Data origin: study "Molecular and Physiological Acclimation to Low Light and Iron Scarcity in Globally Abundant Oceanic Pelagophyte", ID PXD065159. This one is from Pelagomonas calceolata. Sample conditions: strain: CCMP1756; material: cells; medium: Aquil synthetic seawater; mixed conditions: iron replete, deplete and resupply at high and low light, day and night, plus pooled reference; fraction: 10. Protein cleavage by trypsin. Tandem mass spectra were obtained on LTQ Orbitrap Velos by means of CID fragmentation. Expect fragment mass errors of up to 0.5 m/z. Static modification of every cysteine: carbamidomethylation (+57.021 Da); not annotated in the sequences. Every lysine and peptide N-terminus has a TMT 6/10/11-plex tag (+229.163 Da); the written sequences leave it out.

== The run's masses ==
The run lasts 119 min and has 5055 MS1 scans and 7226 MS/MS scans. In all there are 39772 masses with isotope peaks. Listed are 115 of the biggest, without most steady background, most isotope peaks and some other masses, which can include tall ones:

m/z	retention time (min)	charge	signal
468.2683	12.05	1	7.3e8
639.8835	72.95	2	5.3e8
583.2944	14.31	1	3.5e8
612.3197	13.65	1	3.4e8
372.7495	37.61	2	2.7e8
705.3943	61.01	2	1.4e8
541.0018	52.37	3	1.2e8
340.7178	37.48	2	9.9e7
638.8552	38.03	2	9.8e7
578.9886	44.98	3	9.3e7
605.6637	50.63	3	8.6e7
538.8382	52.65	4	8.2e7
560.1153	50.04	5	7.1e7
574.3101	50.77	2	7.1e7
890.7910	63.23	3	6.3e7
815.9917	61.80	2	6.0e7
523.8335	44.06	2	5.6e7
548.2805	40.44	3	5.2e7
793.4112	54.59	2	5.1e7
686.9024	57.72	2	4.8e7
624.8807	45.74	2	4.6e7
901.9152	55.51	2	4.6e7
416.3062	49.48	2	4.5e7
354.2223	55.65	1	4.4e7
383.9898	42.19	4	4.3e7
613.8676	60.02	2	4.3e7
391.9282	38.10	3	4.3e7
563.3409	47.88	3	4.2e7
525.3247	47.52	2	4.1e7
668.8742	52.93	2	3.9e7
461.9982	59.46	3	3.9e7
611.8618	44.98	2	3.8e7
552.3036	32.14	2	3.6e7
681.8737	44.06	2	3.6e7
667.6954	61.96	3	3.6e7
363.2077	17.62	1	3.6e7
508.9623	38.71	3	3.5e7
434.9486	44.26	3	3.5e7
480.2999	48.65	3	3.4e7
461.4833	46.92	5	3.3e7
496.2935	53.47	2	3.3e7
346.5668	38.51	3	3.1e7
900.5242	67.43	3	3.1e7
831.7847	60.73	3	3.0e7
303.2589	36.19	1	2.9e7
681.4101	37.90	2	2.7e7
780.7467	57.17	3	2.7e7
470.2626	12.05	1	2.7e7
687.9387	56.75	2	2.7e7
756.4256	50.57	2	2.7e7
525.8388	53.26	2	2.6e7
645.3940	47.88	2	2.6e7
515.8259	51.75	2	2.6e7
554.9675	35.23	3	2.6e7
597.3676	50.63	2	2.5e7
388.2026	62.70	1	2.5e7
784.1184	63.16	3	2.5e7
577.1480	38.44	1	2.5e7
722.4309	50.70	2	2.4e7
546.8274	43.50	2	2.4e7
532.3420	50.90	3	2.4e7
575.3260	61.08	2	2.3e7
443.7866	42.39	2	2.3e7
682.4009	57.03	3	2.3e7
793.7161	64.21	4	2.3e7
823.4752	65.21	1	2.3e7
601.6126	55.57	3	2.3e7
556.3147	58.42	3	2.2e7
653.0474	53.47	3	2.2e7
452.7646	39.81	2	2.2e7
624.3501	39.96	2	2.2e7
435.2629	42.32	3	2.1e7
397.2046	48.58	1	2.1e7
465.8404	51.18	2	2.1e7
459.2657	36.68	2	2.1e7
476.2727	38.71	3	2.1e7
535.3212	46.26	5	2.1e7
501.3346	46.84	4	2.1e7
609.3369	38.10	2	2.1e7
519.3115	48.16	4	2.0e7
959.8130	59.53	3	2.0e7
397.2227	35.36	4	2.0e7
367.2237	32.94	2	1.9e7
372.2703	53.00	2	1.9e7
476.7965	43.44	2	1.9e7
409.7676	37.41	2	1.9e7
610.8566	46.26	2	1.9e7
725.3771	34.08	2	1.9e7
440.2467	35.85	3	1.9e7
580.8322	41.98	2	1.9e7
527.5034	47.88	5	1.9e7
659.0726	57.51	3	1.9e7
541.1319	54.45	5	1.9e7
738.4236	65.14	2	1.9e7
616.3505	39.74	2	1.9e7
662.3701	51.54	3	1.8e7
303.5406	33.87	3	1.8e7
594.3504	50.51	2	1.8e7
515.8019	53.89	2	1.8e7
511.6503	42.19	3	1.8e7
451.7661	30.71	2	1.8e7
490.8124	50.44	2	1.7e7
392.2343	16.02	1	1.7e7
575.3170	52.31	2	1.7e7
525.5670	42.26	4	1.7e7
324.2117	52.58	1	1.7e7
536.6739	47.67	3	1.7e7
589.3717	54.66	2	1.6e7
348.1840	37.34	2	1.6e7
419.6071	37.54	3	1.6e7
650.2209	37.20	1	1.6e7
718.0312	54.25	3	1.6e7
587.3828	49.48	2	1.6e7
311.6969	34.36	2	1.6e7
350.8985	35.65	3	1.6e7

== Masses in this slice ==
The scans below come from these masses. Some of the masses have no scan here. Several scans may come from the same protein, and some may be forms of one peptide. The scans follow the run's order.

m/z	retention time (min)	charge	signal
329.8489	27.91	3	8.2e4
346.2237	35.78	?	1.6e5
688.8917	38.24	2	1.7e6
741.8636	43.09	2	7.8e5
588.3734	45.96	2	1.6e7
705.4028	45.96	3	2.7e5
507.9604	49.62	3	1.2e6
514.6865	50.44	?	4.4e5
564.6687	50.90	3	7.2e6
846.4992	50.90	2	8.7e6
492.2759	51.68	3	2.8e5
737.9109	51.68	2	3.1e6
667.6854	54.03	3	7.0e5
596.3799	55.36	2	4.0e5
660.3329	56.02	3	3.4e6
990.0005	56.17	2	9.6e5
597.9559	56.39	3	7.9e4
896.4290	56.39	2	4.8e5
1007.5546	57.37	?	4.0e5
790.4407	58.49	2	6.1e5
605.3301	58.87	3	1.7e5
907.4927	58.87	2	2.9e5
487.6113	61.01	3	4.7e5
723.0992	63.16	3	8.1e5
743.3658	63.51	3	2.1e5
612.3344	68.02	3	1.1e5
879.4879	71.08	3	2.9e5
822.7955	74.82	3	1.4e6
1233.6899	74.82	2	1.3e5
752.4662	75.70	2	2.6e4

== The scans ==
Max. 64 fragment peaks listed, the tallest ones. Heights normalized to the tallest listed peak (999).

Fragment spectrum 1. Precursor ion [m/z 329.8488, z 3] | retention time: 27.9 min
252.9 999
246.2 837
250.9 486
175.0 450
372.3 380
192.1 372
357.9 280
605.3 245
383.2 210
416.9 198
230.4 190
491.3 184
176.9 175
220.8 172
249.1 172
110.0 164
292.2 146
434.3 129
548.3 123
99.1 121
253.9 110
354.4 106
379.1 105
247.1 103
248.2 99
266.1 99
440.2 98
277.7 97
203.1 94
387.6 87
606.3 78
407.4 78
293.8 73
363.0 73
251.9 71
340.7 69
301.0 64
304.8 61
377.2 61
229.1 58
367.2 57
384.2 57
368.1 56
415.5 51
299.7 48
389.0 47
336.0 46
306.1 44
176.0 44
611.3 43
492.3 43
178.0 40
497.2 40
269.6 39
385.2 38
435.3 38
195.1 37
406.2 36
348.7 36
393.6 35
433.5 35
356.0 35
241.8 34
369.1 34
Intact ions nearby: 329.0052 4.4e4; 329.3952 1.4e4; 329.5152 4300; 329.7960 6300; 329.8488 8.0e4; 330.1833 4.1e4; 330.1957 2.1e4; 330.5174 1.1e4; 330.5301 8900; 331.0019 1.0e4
Peak identities: y1 +R at 175.0, y2 +A at 246.2, y3 +H at 383.2, y3(2+) at 192.1, y4 +G at 440.2, y4(2+) at 220.8, y5 +G at 497.2, y5(2+) at 249.1, y6(2+) +G at 277.7, y7 +G at 611.3, y7(2+) at 306.1, b1 +F at 377.2, b2 +G at 434.3, b3 +G at 491.3, b4 +G at 548.3, b5 +G at 605.3, Imm-H at 110.0, y3 M+1 at 384.2, b2 M+1 at 435.3, b3 M+1 at 492.3, b5 M+1 at 606.3
Likeliest peptide: FGGGGHAR [very high]

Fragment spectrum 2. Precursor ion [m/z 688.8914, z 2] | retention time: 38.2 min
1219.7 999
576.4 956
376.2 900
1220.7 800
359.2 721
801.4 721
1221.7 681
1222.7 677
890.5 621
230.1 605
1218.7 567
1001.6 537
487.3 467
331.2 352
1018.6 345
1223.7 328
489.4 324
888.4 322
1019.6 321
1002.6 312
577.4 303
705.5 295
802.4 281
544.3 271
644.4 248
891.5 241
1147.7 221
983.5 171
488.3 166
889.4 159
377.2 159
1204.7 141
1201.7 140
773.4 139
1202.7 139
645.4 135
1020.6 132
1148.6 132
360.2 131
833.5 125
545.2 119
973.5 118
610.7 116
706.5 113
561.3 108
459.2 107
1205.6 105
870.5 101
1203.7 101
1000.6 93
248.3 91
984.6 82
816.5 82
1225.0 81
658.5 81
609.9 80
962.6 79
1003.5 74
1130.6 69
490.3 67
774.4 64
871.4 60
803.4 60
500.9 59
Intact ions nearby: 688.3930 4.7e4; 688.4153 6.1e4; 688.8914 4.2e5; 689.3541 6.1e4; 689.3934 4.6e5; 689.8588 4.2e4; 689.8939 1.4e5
Peak identities: y1 +K at 376.2, y2 +I at 489.4, y3 +S at 576.4, y4 +E at 705.5, y5 +Q at 833.5, y6 +G at 890.5, y7 +Q at 1018.6, b1 +E at 359.2, b2 +Q at 487.3, b3 +G at 544.3, b5 +QE at 801.4, b6 +S at 888.4, b7 +I at 1001.6, y5-17 at 816.5, y7-18 at 1000.6, y7-18(2+) at 500.9, b6-18 at 870.5, b7-18 at 983.5, a1 at 331.2, a2 at 459.2, a4 at 644.4, a5 at 773.4, a7 at 973.5, b1 M+1 at 360.2, y1 M+1 at 377.2, b2 M+1 at 488.3, y2 M+1 at 490.3, b3 M+1 at 545.2, y3 M+1 at 577.4, y4 M+1 at 706.5, b5 M+1 at 802.4, b6 M+1 at 889.4, y6 M+1 at 891.5, b7-18 M+1 at 984.6, b7 M+1 at 1002.6
Likeliest peptide: EQGQESIK [very high]

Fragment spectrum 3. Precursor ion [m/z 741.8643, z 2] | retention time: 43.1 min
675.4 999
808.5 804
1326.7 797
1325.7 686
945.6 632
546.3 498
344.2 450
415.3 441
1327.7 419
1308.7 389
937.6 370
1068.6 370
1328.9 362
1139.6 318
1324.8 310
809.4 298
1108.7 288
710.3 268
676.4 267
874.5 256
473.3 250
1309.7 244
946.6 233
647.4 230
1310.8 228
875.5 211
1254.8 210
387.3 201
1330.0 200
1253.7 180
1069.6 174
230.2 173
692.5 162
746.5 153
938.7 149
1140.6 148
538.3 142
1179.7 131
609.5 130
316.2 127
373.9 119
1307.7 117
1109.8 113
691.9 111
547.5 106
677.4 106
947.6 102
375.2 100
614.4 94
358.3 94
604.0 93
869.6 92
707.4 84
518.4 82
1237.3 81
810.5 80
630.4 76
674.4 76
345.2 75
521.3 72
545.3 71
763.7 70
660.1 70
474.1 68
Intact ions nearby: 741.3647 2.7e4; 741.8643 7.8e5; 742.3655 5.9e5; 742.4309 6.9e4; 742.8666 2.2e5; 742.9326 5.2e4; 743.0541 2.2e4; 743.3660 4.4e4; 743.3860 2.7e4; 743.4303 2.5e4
Peak identities: y3 +AER at 375.2, y4 +Y at 538.3, y5 +A at 609.5, y7 +AQ at 808.5, y8 +E at 937.6, y9 +M at 1068.6, y10 +A at 1139.6, b1 +N at 344.2, b2 +A at 415.3, b3 +M at 546.3, b4 +E at 675.4, b5 +A at 746.5, b6 +Q at 874.5, b7 +A at 945.6, b8 +Y at 1108.7, b9 +A at 1179.7, b10 +E at 1308.7, y3-17 at 358.3, y4-17 at 521.3, a1 at 316.2, a2 at 387.3, a3 at 518.4, a4 at 647.4, b3 M+1 at 547.5, b4 M+1 at 676.4, y7 M+1 at 809.4, y8 M+1 at 938.7, b7 M+1 at 946.6, y9 M+1 at 1069.6, b8 M+1 at 1109.8, y10 M+1 at 1140.6, b10 M+1 at 1309.7
Likeliest peptide: NAMEAQAYAER [very high]

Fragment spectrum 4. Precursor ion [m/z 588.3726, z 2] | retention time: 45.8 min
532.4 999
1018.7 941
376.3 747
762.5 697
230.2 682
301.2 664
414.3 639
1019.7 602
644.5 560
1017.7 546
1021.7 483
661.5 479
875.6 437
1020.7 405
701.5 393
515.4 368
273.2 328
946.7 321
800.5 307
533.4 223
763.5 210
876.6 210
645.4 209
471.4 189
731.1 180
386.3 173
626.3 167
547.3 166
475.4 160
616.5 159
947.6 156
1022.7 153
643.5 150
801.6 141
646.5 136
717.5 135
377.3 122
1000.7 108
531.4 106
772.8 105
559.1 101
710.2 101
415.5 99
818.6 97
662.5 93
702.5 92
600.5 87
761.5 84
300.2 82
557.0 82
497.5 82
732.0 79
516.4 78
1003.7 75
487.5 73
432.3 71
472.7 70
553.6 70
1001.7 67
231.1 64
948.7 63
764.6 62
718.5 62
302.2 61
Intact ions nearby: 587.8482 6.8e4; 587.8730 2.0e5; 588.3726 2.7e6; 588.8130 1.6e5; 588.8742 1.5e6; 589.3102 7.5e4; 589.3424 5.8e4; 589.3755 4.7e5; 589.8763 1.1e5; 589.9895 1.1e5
Peak identities: y1 +K at 376.3, y2 +V at 475.4, y3 +G at 532.4, y4 +E at 661.5, y5 +T at 762.5, y6 +L at 875.6, b1 +A at 301.2, b2 +L at 414.3, b3 +T at 515.4, b4 +E at 644.5, b5 +G at 701.5, b6 +V at 800.5, b4-18 at 626.3, a1 at 273.2, a2 at 386.3, a3 at 487.5, y1 M+1 at 377.3, b2 M+1 at 415.5, b3 M+1 at 516.4, y3 M+1 at 533.4, b4 M+1 at 645.4, y4 M+1 at 662.5, b5 M+1 at 702.5, y5 M+1 at 763.5, b6 M+1 at 801.6, y6 M+1 at 876.6
Likeliest peptide: ALTEGVK [very high]

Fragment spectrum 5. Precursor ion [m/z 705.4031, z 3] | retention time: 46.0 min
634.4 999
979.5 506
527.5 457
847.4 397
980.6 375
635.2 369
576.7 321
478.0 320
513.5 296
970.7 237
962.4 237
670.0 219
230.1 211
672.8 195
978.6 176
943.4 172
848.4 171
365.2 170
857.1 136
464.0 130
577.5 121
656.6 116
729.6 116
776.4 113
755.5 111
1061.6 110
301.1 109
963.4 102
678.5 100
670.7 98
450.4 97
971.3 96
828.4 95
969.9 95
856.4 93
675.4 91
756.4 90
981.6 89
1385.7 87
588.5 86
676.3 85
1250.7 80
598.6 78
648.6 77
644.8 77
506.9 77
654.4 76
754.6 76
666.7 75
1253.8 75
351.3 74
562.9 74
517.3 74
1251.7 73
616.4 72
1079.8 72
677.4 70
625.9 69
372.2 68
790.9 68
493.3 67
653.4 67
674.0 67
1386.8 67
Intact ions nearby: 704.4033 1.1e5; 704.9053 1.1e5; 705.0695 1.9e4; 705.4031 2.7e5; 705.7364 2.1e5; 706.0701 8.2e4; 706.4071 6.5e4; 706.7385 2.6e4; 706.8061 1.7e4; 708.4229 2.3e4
Peak identities: y5 at 517.3, y6 +A at 588.5, y7 +S at 675.4, y8 +T at 776.4, y9 +A at 847.4, y10 +D at 962.4, y11 +V at 1061.6, y13(2+) +QV at 644.8, y14 +P at 1385.7, b1 +A at 301.1, b2 +A at 372.2, b3 +K at 729.6, b3(2+) at 365.2, b5(2+) +PQ at 478.0, b6(2+) +V at 527.5, b7(2+) +V at 576.7, b8(2+) +D at 634.4, b9(2+) +A at 670.0, b13(2+) at 828.4, b14(2+) +G at 856.4, b16(2+) +LD at 970.7, b8-17 at 1250.7, y9 M+1 at 848.4, y10 M+1 at 963.4, b8-17 M+1 at 1251.7, y14 M+1 at 1386.8
Likeliest peptide: AAKPQVVDATSAGGLDR [very high]

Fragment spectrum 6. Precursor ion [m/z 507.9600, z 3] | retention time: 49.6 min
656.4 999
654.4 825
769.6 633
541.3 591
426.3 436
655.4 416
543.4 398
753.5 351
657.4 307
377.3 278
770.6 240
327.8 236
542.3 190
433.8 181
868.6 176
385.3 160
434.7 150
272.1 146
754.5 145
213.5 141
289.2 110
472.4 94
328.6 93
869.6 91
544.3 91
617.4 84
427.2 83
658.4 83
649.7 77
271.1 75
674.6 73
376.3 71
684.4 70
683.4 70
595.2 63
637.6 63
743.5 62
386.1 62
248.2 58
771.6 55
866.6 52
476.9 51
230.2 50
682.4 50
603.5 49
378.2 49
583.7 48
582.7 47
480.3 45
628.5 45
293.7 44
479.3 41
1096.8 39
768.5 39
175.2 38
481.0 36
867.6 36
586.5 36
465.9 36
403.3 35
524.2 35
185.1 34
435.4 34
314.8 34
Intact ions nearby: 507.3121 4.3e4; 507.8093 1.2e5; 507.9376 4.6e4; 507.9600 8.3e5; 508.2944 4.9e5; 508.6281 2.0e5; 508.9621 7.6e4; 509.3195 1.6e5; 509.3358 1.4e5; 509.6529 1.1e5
Peak identities: y1 +R at 175.2, y2 +N at 289.2, y3 +H at 426.3, y4 +D at 541.3, y5 +L at 654.4, y5(2+) at 327.8, y6 +V at 753.5, y6(2+) at 377.3, y7 +L at 866.6, y7(2+) at 433.8, b4 at 543.4, b5 +L at 656.4, b6 +L at 769.6, b6(2+) at 385.3, b7 +V at 868.6, b9 +LD at 1096.8, b10(2+) +H at 617.4, b11(2+) +N at 674.6, y4-17 at 524.2, b6-18(2+) at 376.3, a5 at 628.5, y3 M+1 at 427.2, y4 M+1 at 542.3, b4 M+1 at 544.3, y5 M+1 at 655.4, b5 M+1 at 657.4, y6 M+1 at 754.5, b6 M+1 at 770.6, y7 M+1 at 867.6, b7 M+1 at 869.6
Likeliest peptide: AQGGLLVLDHNR [very high]

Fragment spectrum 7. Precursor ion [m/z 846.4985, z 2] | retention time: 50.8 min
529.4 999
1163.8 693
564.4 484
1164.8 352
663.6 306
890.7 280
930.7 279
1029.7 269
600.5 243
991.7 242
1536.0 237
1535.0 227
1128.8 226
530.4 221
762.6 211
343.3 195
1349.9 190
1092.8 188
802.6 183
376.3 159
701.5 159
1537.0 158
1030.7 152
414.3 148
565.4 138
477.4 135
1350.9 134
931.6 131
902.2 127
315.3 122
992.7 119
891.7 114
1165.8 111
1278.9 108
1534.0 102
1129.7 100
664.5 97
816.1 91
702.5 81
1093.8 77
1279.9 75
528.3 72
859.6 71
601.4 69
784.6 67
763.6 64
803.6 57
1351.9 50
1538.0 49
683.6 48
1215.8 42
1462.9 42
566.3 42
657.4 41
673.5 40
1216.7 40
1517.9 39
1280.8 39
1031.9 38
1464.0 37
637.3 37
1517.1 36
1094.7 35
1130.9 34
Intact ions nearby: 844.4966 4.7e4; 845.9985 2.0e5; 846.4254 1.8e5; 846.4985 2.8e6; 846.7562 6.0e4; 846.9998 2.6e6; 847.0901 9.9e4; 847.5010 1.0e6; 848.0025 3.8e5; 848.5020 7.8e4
Peak identities: y1 +K at 376.3, y2 +T at 477.4, y3 +S at 564.4, y4 +V at 663.6, y5 +V at 762.6, y7 +GA at 890.7, y8 +T at 991.7, y9 +T at 1092.8, y10 +A at 1163.8, y11 +D at 1278.9, y12 +A at 1349.9, b1 +I at 343.3, b2 +A at 414.3, b3 +D at 529.4, b4 +A at 600.5, b5 +T at 701.5, b6 +T at 802.6, b7 +G at 859.6, b8 +A at 930.7, b9 +V at 1029.7, b10 +V at 1128.8, b11 +S at 1215.8, b5-18 at 683.6, b6-18 at 784.6, a1 at 315.3, a5 at 673.5, b3 M+1 at 530.4, y3 M+1 at 565.4, b4 M+1 at 601.4, y4 M+1 at 664.5, b5 M+1 at 702.5, y5 M+1 at 763.6, b6 M+1 at 803.6, y7 M+1 at 891.7, b8 M+1 at 931.6, y8 M+1 at 992.7, b9 M+1 at 1030.7, y9 M+1 at 1093.8, b10 M+1 at 1129.7, y10 M+1 at 1164.8, b11 M+1 at 1216.7, y11 M+1 at 1279.9, y12 M+1 at 1350.9
Likeliest peptide: IADATTGAVVSTK [very high]

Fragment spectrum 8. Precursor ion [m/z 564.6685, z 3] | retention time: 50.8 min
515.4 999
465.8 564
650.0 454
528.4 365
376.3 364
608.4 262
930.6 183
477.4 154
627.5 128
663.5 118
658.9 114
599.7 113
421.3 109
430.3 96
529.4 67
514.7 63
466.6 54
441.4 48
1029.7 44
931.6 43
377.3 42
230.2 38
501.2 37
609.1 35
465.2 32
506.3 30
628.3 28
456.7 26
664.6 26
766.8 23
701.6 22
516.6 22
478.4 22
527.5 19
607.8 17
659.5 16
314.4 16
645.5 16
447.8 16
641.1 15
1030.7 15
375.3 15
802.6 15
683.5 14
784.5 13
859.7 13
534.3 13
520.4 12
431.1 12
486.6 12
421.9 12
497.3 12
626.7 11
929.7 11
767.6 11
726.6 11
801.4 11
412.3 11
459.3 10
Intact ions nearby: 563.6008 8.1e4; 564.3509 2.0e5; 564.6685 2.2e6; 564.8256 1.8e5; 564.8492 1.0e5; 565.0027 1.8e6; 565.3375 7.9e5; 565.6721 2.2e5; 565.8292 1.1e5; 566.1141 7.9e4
Same neutral mass as scan 7, in a different charge state and at about the same time. Shared peaks include that scan's b8, b9, y1, y2 and y4.
Peak identities: y1 +K at 376.3, y2 +T at 477.4, y4 +VS at 663.5, b7(2+) at 430.3, b8 +A at 930.6, b8(2+) at 465.8, b9 +V at 1029.7, b9(2+) at 515.4, b11(2+) +VS at 608.4, b12(2+) +T at 658.9, b7-18(2+) at 421.3, b9-18(2+) at 506.3, b11-18(2+) at 599.7, b12-18(2+) at 650.0, y1 M+1 at 377.3, y2 M+1 at 478.4, y4 M+1 at 664.6, b8 M+1 at 931.6, b9 M+1 at 1030.7
Likeliest peptide: IADATTGAVVSTK [very high]

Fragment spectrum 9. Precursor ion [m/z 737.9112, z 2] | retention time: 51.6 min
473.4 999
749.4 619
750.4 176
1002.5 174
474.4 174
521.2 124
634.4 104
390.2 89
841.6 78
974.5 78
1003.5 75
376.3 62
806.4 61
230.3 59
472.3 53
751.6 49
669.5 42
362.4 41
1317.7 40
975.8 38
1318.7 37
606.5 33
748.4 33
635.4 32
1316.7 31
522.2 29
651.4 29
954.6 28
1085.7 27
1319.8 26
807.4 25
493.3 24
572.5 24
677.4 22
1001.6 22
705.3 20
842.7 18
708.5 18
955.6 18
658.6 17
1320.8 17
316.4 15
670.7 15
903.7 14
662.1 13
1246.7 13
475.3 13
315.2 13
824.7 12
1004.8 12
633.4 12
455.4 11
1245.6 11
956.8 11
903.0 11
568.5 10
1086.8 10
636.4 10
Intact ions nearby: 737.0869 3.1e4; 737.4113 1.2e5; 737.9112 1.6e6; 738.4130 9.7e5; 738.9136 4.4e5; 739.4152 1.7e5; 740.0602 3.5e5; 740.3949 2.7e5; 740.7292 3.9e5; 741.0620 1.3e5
Peak identities: y1 +K at 376.3, y2 +P at 473.4, y3 +V at 572.5, y4 +P at 669.5, y6 +DG at 841.6, y7 +I at 954.6, y8 +M at 1085.7, b1 +C at 390.2, b2 +M at 521.2, b3 +I at 634.4, b4 +D at 749.4, b5 +G at 806.4, b7 +PV at 1002.5, y4-18 at 651.4, a1 at 362.4, a2 at 493.3, a7 at 974.5, y2 M+1 at 474.4, b2 M+1 at 522.2, b3 M+1 at 635.4, y4 M+1 at 670.7, b4 M+1 at 750.4, b5 M+1 at 807.4, y6 M+1 at 842.7, y7 M+1 at 955.6, b7 M+1 at 1003.5, y8 M+1 at 1086.8
Likeliest peptide: CMIDGPVPK [very high]

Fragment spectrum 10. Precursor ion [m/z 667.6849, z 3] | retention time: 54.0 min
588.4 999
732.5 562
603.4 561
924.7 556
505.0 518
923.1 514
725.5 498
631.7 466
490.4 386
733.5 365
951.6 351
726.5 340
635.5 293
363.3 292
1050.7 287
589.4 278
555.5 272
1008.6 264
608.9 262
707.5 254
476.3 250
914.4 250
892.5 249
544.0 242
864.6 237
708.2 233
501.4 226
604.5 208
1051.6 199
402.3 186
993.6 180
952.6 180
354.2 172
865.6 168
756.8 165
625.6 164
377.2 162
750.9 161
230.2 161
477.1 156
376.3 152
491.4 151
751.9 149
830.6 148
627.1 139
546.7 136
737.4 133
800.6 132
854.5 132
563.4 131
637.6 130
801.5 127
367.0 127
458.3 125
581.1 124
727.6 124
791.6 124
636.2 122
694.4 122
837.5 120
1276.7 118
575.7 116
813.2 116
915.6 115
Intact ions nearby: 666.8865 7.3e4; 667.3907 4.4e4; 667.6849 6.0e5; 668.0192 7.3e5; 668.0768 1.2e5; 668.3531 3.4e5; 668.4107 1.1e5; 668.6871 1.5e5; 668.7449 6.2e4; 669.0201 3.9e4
Peak identities: y3 +QVR at 402.3, y4 +V at 501.4, y5 +S at 588.4, y6 +H at 725.5, y6(2+) at 363.3, y7 +E at 854.5, y8 +P at 951.6, y8(2+) at 476.3, y9 +G at 1008.6, y9(2+) at 505.0, y10(2+) +T at 555.5, y11(2+) +C at 635.5, y13(2+) +IE at 756.8, y14(2+) +I at 813.2, b1 +F at 377.2, b2 +I at 490.4, b3 +I at 603.4, b4 +E at 732.5, b5 +C at 892.5, b6 +T at 993.6, b7 +G at 1050.7, b9 +PE at 1276.7, b11(2+) +HS at 750.9, b12(2+) +V at 800.6, b14(2+) +QV at 914.4, y7-17 at 837.5, b12-18(2+) at 791.6, b10(2+) or y6-18 at 707.5, b13(2+) or a5 at 864.6, b2 M+1 at 491.4, y5 M+1 at 589.4, b3 M+1 at 604.5, y8 M+1 at 952.6, b7 M+1 at 1051.6
Likeliest peptide: FIIECTGPEHSVQVR [very high]

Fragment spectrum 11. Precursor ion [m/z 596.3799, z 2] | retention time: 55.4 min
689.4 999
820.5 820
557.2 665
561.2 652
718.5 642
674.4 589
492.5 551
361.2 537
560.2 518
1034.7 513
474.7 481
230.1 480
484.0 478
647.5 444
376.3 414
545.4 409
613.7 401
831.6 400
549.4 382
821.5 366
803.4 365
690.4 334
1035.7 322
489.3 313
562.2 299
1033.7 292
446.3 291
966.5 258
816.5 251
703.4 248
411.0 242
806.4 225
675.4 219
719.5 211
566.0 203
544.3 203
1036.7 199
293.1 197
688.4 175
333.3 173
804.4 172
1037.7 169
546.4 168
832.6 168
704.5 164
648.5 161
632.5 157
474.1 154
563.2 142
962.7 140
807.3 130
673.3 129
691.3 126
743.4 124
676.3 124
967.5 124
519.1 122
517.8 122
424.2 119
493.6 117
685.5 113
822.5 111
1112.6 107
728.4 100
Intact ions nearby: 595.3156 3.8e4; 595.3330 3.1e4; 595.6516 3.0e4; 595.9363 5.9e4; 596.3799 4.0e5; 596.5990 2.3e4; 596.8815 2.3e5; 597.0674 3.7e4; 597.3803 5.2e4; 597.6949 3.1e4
Peak identities: y1 +K at 376.3, y2 +L at 489.3, y4 +SA at 647.5, y5 +A at 718.5, y6 +I at 831.6, b1 +M at 361.2, b3 +IA at 545.4, b4 +S at 632.5, b5 +A at 703.4, b6 +L at 816.5, b5-18 at 685.5, a1 at 333.3, a2 at 446.3, b3 M+1 at 546.4, y4 M+1 at 648.5, y5 M+1 at 719.5, y6 M+1 at 832.6
Likeliest peptide: MIASALK [very high]

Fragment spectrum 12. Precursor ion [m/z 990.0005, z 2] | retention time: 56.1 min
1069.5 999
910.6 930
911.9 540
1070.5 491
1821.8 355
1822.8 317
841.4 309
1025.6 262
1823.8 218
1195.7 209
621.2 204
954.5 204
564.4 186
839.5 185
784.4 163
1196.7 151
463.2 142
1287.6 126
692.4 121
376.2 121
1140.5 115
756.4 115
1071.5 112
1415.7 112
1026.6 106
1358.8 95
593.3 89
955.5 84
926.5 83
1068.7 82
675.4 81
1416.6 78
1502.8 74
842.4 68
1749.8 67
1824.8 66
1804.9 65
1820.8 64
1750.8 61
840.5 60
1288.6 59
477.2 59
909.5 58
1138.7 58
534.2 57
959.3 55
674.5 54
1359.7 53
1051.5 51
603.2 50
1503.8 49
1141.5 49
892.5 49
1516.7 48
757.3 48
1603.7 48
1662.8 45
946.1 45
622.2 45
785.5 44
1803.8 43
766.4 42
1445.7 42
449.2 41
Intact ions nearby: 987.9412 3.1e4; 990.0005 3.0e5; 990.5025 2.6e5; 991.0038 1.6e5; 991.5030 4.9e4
Peak identities: y1 +K at 376.2, y2 +S at 463.2, y3 +T at 564.4, y4 +Q at 692.4, y5 +F at 839.5, y6 +A at 910.6, y7 +D at 1025.6, y8 +I at 1138.7, y9 +G at 1195.7, y10 +Y at 1358.8, y11 +S at 1445.7, y12 +G at 1502.8, y13 +C at 1662.8, b2 +SC at 477.2, b3 +G at 534.2, b4 +S at 621.2, b5 +Y at 784.4, b6 +G at 841.4, b7 +I at 954.5, b8 +D at 1069.5, b9 +A at 1140.5, b10 +F at 1287.6, b11 +Q at 1415.7, b12 +T at 1516.7, b13 +S at 1603.7, y4-18 at 674.5, y4-17 at 675.4, y6-18 at 892.5, b4-18 at 603.2, b5-18 at 766.4, b8-18 at 1051.5, a2 at 449.2, a4 at 593.3, a5 at 756.4, a7 at 926.5, b4 M+1 at 622.2, b5 M+1 at 785.5, y5 M+1 at 840.5, b6 M+1 at 842.4, b7 M+1 at 955.5, y7 M+1 at 1026.6, b8 M+1 at 1070.5, b9 M+1 at 1141.5, y9 M+1 at 1196.7, b10 M+1 at 1288.6, y10 M+1 at 1359.7, b11 M+1 at 1416.6, y12 M+1 at 1503.8
Likeliest peptide: SCGSYGIDAFQTSK [very high]

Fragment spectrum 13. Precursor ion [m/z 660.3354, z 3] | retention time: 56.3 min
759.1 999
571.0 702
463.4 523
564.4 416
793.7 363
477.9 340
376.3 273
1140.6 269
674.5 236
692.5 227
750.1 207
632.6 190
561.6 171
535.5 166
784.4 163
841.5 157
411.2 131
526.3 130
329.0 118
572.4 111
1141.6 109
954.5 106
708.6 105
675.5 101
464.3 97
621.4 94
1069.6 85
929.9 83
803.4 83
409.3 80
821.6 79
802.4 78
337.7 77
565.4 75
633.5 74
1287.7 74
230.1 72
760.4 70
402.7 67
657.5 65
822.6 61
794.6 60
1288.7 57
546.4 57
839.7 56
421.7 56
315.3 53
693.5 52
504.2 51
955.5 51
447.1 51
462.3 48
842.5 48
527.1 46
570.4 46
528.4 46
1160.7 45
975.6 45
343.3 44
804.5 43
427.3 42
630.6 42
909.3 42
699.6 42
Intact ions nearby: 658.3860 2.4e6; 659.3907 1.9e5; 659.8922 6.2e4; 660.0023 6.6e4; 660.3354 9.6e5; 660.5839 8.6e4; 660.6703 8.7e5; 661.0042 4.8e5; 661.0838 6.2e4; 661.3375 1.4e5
Same neutral mass as scan 12, in a different charge state and at about the same time. Recurring here: scan 12's b8, b9, b10, y1, y2, y3, y4 and y5.
Peak identities: y1 +K at 376.3, y2 +S at 463.4, y3 +T at 564.4, y4 +Q at 692.5, y5 +F at 839.7, b4 at 621.4, b5 +Y at 784.4, b6 +G at 841.5, b7 +I at 954.5, b7(2+) at 477.9, b8 +D at 1069.6, b8(2+) at 535.5, b9 +A at 1140.6, b9(2+) at 571.0, b10 +F at 1287.7, b11(2+) +Q at 708.6, b12(2+) +T at 759.1, b13(2+) +S at 802.4, y3-18 at 546.4, y4-18 at 674.5, y5-18 at 821.6, b8-18(2+) at 526.3, b11-18(2+) at 699.6, b12-18(2+) at 750.1, b13-18(2+) at 793.7, y2 M+1 at 464.3, y3 M+1 at 565.4, y4 M+1 at 693.5, b6 M+1 at 842.5, b7 M+1 at 955.5, b9 M+1 at 1141.6, b10 M+1 at 1288.7
Likeliest peptide: SCGSYGIDAFQTSK [very high]

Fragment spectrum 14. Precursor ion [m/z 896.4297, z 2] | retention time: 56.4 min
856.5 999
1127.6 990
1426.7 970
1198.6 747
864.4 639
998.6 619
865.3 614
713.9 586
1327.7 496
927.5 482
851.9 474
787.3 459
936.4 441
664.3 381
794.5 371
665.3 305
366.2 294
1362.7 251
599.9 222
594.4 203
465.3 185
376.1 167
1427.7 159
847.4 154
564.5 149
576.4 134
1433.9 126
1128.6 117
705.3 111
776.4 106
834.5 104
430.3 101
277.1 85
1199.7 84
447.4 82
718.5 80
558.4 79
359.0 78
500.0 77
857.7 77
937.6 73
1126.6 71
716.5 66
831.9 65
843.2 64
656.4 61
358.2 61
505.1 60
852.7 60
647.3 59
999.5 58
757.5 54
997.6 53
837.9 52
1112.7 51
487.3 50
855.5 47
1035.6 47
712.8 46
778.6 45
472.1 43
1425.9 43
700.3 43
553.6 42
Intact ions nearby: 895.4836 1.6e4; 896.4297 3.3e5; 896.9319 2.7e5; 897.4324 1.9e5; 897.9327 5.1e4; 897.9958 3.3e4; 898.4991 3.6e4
Peak identities: y3 +M[Oxidation]EA at 366.2, y4 +V at 465.3, y5 +E at 594.4, y7 +EA at 794.5, y9 +AA at 936.4, y10 +V at 1035.6, y13 +PET at 1362.7, y14 +A at 1433.9, b2 +EA at 430.3, b4 +PE at 656.4, b5 +T at 757.5, b6 +V at 856.5, b7 +A at 927.5, b8 +A at 998.6, b9 +E at 1127.6, b10 +A at 1198.6, b11 +E at 1327.7, b12 +V at 1426.7, y6-18 at 647.3, y8-18 at 847.4, b6 M+1 at 857.7, y9 M+1 at 937.6, b8 M+1 at 999.5, b9 M+1 at 1128.6, b10 M+1 at 1199.7, b12 M+1 at 1427.7
Likeliest peptide: EAPETVAAEAEVM[Oxidation]EA [very high]

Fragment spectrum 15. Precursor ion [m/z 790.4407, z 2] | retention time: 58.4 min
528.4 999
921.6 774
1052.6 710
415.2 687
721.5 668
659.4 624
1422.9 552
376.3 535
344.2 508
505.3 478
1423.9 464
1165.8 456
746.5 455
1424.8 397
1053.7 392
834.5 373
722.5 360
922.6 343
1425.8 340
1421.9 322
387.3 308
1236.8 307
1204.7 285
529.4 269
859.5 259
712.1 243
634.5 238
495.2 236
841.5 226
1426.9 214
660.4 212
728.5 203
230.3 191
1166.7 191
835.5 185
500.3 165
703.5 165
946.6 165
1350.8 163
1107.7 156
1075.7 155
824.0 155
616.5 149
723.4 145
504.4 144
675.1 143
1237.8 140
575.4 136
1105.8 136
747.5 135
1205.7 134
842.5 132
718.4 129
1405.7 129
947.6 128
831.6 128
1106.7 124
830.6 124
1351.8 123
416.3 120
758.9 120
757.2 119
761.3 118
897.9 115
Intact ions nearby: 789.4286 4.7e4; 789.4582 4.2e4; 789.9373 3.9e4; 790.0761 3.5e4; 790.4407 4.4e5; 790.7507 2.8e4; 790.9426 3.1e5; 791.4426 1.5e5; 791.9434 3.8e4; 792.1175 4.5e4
Peak identities: y1 +K at 376.3, y2 +E at 505.3, y3 +E at 634.5, y4 +S at 721.5, y5 +L at 834.5, y6 +S at 921.6, y7 +M at 1052.6, y8 +L at 1165.8, y9 +A at 1236.8, b1 +N at 344.2, b2 +A at 415.2, b3 +L at 528.4, b4 +M at 659.4, b5 +S at 746.5, b6 +L at 859.5, b7 +S at 946.6, b8 +E at 1075.7, b9 +E at 1204.7, y3-18 at 616.5, y4-18 at 703.5, b5-18 at 728.5, b6-18 at 841.5, a2 at 387.3, a3 at 500.3, a6 at 831.6, b2 M+1 at 416.3, b3 M+1 at 529.4, b4 M+1 at 660.4, y4 M+1 at 722.5, b5 M+1 at 747.5, y5 M+1 at 835.5, y6 M+1 at 922.6, y7 M+1 at 1053.7, y8 M+1 at 1166.7, b9 M+1 at 1205.7, y9 M+1 at 1237.8
Likeliest peptide: NALMSLSEEK [very high]

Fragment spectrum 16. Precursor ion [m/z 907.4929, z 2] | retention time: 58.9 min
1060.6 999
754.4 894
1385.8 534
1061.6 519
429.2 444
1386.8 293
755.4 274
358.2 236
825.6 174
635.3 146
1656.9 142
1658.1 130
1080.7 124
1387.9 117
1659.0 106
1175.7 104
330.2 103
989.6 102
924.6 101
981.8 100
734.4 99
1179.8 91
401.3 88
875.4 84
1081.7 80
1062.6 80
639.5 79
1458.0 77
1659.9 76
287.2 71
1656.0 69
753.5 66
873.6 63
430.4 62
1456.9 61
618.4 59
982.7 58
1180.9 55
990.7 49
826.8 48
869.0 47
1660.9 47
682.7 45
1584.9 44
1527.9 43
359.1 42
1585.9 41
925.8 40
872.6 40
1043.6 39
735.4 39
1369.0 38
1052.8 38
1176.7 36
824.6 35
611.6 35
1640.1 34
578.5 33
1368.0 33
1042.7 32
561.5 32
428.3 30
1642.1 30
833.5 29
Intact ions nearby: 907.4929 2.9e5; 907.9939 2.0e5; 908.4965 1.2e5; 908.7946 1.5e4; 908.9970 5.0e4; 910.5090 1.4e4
Peak identities: y6 at 578.5, y7 +G at 635.3, y8 +V at 734.4, y9 +V at 833.5, y11 +VG at 989.6, y12 +A at 1060.6, y13 +D at 1175.7, y15 +PL at 1385.8, y16 +A at 1456.9, y17 +A at 1527.9, b1 +G at 287.2, b2 +A at 358.2, b3 +A at 429.2, b5 +PL at 639.5, b6 +D at 754.4, b7 +A at 825.6, b8 +V at 924.6, b9 +G at 981.8, b10 +V at 1080.7, b11 +V at 1179.8, b17 at 1640.1, y7-17 at 618.4, y10-18 at 872.6, y10-17 at 873.6, y12-18 at 1042.7, y12-17 at 1043.6, a2 at 330.2, a3 at 401.3, a5 at 611.6, a10 at 1052.8, b2 M+1 at 359.1, b3 M+1 at 430.4, y8 M+1 at 735.4, b6 M+1 at 755.4, b8 M+1 at 925.8, b9 M+1 at 982.7, y11 M+1 at 990.7, y12 M+1 at 1061.6, b10 M+1 at 1081.7, y13 M+1 at 1176.7, b11 M+1 at 1180.9, y15 M+1 at 1386.8
Likeliest peptide: GAAPLDAVGVVGGGTMGR [very high]

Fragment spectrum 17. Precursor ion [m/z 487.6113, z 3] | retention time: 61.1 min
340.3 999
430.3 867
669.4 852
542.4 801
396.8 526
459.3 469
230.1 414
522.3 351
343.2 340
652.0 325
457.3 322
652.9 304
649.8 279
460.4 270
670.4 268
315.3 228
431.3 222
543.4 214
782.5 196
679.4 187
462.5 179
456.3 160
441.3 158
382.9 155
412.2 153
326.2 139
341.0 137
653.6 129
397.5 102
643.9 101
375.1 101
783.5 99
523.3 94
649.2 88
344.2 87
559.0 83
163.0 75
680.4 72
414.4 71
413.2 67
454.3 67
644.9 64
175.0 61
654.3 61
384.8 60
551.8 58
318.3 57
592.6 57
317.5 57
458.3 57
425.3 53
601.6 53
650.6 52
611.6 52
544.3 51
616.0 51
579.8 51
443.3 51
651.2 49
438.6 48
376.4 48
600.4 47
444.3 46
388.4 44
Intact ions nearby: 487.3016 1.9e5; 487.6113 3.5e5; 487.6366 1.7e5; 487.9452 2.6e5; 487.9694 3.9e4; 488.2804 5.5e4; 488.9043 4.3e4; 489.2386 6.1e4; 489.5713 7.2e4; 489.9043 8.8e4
Peak identities: y3 +AER at 375.1, y4 +F at 522.3, y5 +F at 669.4, y6 +L at 782.5, b2 +AL at 414.4, b3 +Q at 542.4, b4 +H at 679.4, b4(2+) at 340.3, b5(2+) +L at 396.8, b9(2+) at 643.9, y5-18(2+) at 326.2, y6-18(2+) at 382.9, y4 M+1 at 523.3, b3 M+1 at 543.4, y5 M+1 at 670.4, b4 M+1 at 680.4, y6 M+1 at 783.5
Likeliest peptide: ALQHLFFAER [very high]

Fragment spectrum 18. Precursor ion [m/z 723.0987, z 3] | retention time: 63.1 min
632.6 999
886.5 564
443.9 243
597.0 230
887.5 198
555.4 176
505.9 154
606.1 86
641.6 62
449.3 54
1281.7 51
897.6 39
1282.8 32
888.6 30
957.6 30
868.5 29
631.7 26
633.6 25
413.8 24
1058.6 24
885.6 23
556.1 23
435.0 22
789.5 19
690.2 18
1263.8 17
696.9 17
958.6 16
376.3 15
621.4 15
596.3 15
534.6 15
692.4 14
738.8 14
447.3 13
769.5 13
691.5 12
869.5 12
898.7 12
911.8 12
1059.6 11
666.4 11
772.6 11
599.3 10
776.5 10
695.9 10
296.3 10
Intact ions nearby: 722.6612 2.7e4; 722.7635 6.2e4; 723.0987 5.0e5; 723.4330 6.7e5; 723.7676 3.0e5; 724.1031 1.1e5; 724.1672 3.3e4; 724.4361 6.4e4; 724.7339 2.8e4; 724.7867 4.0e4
Peak identities: y7 at 886.5, y7(2+) at 443.9, y8 +A at 957.6, y9 +T at 1058.6, b7(2+) at 413.8, b8 +A at 897.6, b8(2+) at 449.3, b9(2+) +L at 505.9, b10(2+) +V at 555.4, b11(2+) +T at 606.1, b12 +A at 1281.7, b12(2+) at 641.6, b11-18(2+) at 597.0, b12-18(2+) at 632.6, y7 M+1 at 887.5, b8 M+1 at 898.7, y8 M+1 at 958.6, y9 M+1 at 1059.6, b12 M+1 at 1282.8
Likeliest peptide: ALGQAVGALVTAPPASSAK [very high]

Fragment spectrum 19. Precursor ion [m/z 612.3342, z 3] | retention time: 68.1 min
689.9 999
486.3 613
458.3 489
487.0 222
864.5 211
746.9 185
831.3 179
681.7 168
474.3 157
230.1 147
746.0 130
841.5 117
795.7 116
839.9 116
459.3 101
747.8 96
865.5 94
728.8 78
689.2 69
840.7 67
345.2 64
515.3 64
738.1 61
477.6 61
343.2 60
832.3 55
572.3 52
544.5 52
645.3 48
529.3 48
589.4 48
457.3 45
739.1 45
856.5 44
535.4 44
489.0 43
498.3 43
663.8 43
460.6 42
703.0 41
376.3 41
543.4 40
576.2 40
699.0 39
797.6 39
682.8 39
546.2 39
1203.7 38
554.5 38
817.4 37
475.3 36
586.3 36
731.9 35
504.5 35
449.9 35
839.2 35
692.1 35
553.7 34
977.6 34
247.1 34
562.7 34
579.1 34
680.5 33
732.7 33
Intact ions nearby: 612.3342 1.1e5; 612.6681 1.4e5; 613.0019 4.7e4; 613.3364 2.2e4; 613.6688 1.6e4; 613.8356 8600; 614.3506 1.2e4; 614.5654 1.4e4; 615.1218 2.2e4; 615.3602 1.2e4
Peak identities: no assignments
Likeliest peptide: none found

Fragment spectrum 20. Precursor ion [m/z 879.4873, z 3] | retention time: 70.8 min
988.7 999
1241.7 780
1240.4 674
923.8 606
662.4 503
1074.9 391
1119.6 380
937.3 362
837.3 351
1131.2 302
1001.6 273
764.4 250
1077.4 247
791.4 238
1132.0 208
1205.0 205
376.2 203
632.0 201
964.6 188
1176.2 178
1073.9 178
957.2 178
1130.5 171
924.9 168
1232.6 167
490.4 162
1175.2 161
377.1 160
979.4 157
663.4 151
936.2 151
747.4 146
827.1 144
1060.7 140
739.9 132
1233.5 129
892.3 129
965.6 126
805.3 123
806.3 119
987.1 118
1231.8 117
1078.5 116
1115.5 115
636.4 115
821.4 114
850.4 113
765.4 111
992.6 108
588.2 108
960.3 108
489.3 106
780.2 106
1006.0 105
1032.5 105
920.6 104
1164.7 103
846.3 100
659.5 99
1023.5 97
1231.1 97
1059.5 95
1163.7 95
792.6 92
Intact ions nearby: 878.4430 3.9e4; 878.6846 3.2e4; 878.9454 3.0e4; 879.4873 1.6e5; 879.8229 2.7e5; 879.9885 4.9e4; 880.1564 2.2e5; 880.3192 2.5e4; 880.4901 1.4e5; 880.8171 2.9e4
Peak identities: y1 +K at 376.2, y2 +L at 489.3, y3 +F at 636.4, y4 +Q at 764.4, y6 +AE at 964.6, y13(2+) at 923.8, b2 +FL at 490.4, b4 +GD at 662.4, b5 +E at 791.4, b6 +E at 920.6, b9(2+) +RLQ at 659.5, b11(2+) +IQ at 780.2, b12(2+) +N at 837.3, b14(2+) +AE at 937.3, b16(2+) +QF at 1074.9, y4-17 at 747.4, b4 M+1 at 663.4, y4 M+1 at 765.4, b5 M+1 at 792.6, y6 M+1 at 965.6
Likeliest peptide: FLGDEERLQIQNAEQFLK [very high]

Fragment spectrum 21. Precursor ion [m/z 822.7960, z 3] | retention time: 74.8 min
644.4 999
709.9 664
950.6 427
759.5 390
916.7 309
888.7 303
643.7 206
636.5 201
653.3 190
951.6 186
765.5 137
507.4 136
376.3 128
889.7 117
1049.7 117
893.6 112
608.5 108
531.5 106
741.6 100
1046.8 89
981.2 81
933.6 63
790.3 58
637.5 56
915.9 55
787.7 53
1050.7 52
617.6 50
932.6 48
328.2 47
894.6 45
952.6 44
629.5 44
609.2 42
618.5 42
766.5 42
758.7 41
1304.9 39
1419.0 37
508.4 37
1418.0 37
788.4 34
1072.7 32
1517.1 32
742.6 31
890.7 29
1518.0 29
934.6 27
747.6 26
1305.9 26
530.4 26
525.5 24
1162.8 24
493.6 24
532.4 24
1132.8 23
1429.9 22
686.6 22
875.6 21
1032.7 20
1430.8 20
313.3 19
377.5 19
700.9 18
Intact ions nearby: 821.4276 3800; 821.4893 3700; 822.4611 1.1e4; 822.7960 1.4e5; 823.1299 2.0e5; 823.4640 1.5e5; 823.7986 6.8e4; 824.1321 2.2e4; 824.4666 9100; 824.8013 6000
Peak identities: y1 +K at 376.3, y2 +M at 507.4, y3 +E at 636.5, y4 +E at 765.5, y5 +Q at 893.6, y6 +G at 950.6, y7 +V at 1049.7, y7(2+) at 525.5, y8 +I at 1162.8, y12(2+) at 790.3, b3 +TSL at 531.5, b5 +PI at 741.6, b6 +F at 888.7, b8 +PF at 1132.8, b10 +TA at 1304.9, b10(2+) at 653.3, b11 +I at 1418.0, b11(2+) at 709.9, b12 +V at 1517.1, b13(2+) +G at 787.7, y4-18 at 747.6, y5-18 at 875.6, y6-18 at 932.6, y6-17 at 933.6, y7-17 at 1032.7, b9-18(2+) or y9-18(2+) at 608.5, y1 M+1 at 377.5, y2 M+1 at 508.4, b3 M+1 at 532.4, y3 M+1 at 637.5, b5 M+1 at 742.6, y4 M+1 at 766.5, b6 M+1 at 889.7, y5 M+1 at 894.6, y6-17 M+1 at 934.6, y6 M+1 at 951.6, y7 M+1 at 1050.7, b10 M+1 at 1305.9, b11 M+1 at 1419.0, b12 M+1 at 1518.0
Likeliest peptide: TSLPIFPFTAIVGQEEMK [very high]

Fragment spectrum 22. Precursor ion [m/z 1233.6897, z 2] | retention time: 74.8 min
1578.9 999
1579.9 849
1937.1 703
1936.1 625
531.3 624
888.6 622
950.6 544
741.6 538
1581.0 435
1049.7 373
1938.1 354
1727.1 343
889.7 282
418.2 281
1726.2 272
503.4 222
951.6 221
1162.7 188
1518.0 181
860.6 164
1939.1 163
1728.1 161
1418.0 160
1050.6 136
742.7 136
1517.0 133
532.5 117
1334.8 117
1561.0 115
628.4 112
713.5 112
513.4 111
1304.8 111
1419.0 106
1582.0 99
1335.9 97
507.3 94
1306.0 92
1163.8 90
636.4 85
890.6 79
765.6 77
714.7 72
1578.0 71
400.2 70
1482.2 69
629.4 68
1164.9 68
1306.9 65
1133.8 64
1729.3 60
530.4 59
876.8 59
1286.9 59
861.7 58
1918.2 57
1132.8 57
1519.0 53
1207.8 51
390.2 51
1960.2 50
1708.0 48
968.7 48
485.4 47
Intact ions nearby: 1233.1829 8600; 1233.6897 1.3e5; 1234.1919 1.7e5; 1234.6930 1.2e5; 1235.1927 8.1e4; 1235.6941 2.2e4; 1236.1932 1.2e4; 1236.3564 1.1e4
The same neutral mass as scan 21, at another charge and at about the same time. Shared peaks include scan 21's b11, b12, y2, y3, y4, y6, y7 and y8.
Peak identities: y2 +MK at 507.3, y3 +E at 636.4, y4 +E at 765.6, y6 +GQ at 950.6, y7 +V at 1049.7, y8 +I at 1162.7, y10 +TA at 1334.8, y12 +PF at 1578.9, y13 +F at 1726.2, y15 +PI at 1936.1, b2 +TS at 418.2, b3 +L at 531.3, b4 +P at 628.4, b5 +I at 741.6, b6 +F at 888.6, b8 +PF at 1132.8, b10 +TA at 1304.8, b11 +I at 1418.0, b12 +V at 1517.0, b16 at 1960.2, y13-18 at 1708.0, y15-18 at 1918.2, b3-18 at 513.4, b10-18 at 1286.9, a3 at 503.4, a5 at 713.5, a6 at 860.6, b3 M+1 at 532.5, b5 M+1 at 742.7, b6 M+1 at 889.7, y6 M+1 at 951.6, y7 M+1 at 1050.6, y8 M+1 at 1163.8, b10 M+1 at 1306.0, y10 M+1 at 1335.9, b11 M+1 at 1419.0, y12 M+1 at 1579.9, y13 M+1 at 1727.1, y15 M+1 at 1937.1
Likeliest peptide: TSLPIFPFTAIVGQEEMK [very high]

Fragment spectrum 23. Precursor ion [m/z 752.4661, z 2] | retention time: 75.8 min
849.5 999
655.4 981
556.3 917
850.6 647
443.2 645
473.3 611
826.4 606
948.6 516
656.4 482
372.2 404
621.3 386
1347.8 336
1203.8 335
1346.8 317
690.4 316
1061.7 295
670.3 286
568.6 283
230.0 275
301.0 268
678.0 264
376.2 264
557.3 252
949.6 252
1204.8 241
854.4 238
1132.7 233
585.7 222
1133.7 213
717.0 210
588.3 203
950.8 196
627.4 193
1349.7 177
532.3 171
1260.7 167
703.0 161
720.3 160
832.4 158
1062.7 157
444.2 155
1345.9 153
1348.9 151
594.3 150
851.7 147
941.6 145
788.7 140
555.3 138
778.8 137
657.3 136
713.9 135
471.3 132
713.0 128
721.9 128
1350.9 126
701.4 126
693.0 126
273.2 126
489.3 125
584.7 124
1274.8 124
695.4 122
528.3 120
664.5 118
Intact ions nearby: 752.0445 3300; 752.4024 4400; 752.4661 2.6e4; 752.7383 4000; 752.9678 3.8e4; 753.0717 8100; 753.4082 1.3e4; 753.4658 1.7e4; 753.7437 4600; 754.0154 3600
Peak identities: y7 at 849.5, y8 +V at 948.6, y9 +L at 1061.7, y10 +A at 1132.7, y11 +A at 1203.8, b1 +A at 301.0, b2 +A at 372.2, b3 +A at 443.2, b4 +L at 556.3, b5 +V at 655.4, y5-18 at 621.3, y7-17 at 832.4, a1 at 273.2, a4 at 528.3, a5 at 627.4, b3 M+1 at 444.2, b4 M+1 at 557.3, b5 M+1 at 656.4, y7 M+1 at 850.6, y8 M+1 at 949.6, y9 M+1 at 1062.7, y11 M+1 at 1204.8
Likeliest peptide: AAALVPLGLFFR [moderate]

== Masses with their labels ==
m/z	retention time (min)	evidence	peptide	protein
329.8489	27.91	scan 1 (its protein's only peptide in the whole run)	FGGGGHAR	CBS domain-containing protein (A0A7S4E7M7) (rests on one peptide)
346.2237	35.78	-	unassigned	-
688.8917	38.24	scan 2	EQGQESIK	UBA domain-containing protein (A0A8J2S6A4)
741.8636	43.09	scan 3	NAMEAQAYAER	UBA domain-containing protein (A0A8J2S6A4)
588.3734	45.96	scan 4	ALTEGVK	Magnesium chelatase (A0A7S3ZL29)
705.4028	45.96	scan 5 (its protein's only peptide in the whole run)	AAKPQVVDATSAGGLDR	Fe2OG dioxygenase domain-containing protein (A0A7S4E5C1) (rests on one peptide)
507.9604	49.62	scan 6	AQGGLLVLDHNR	Uncharacterized protein (A0A8J2X7K8)
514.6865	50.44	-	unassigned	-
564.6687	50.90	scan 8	IADATTGAVVSTK	DUF305 domain-containing protein (A0A8J2SZT5)
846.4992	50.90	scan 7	IADATTGAVVSTK	DUF305 domain-containing protein (A0A8J2SZT5)
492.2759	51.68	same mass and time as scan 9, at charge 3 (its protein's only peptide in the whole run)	CMIDGPVPK	Large ribosomal subunit protein eL14 domain-containing protein (A0A8J2SUJ1) (rests on one peptide)
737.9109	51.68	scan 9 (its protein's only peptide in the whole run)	CMIDGPVPK	Large ribosomal subunit protein eL14 domain-containing protein (A0A8J2SUJ1) (rests on one peptide)
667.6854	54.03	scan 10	FIIECTGPEHSVQVR	Tryptophan synthase beta chain-like PALP domain-containing protein (A0A6S8T3M4)
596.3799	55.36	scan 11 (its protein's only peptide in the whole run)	MIASALK	Carboxyvinyl-carboxyphosphonate phosphorylmutase (A0A8J2SFM2) (rests on one peptide)
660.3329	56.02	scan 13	SCGSYGIDAFQTSK	DUF305 domain-containing protein (A0A8J2SZT5)
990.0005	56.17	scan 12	SCGSYGIDAFQTSK	DUF305 domain-containing protein (A0A8J2SZT5)
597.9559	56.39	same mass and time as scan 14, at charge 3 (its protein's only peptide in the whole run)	EAPETVAAEAEVM[Oxidation]EA	Uncharacterized protein (A0A8J2SIZ0) (rests on one peptide)
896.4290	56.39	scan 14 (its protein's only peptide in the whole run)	EAPETVAAEAEVM[Oxidation]EA	Uncharacterized protein (A0A8J2SIZ0) (rests on one peptide)
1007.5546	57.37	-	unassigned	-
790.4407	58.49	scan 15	NALMSLSEEK	Tryptophan synthase beta chain-like PALP domain-containing protein (A0A6S8T3M4)
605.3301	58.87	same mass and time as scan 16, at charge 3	GAAPLDAVGVVGGGTMGR	Enoyl-CoA hydratase (A0A8J2SUR2)
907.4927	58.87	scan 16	GAAPLDAVGVVGGGTMGR	Enoyl-CoA hydratase (A0A8J2SUR2)
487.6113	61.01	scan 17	ALQHLFFAER	Enoyl-CoA hydratase (A0A8J2SUR2)
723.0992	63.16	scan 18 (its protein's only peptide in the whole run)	ALGQAVGALVTAPPASSAK	inosine/xanthosine triphosphatase (A0A8J2SUX5) (rests on one peptide)
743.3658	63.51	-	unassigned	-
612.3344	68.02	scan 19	unassigned	-
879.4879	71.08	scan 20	FLGDEERLQIQNAEQFLK	DNA replication licensing factor MCM5 (A0A8J2SFB0)
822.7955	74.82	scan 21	TSLPIFPFTAIVGQEEMK	Magnesium chelatase (A0A7S3ZL29)
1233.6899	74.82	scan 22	TSLPIFPFTAIVGQEEMK	Magnesium chelatase (A0A7S3ZL29)
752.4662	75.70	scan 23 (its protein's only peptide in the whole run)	AAALVPLGLFFR (uncertain)	RCK N-terminal domain-containing protein (A0A7S3ZXQ8), if the peptide is right (rests on one peptide)

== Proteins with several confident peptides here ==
- Scans 2 and 3: 2 peptides of UBA domain-containing protein (PECAL_1P16660, A0A8J2S6A4). These scans cover residues 108-118 and 174-181 of its 387 residues.
- Scans 4, 21 and 22: 2 peptides of Magnesium chelatase (PCAL00307_LOCUS2124, A0A7S3ZL29). These scans cover residues 9-26 and 127-133 of its 156 residues.
- Scans 7, 8, 12 and 13: 2 peptides of DUF305 domain-containing protein (PECAL_6P08780, A0A8J2SZT5). These scans cover residues 679-691 and 711-724 of its 883 residues.
- Scans 10 and 15: 2 peptides of Tryptophan synthase beta chain-like PALP domain-containing protein (PCAL00307_LOCUS7109, A0A6S8T3M4). These scans cover residues 62-71 and 385-399 of its 440 residues.
- Scans 16 and 17: 2 peptides of Enoyl-CoA hydratase (PECAL_4P19550, A0A8J2SUR2). These scans cover residues 259-268 and 280-297 of its 695 residues.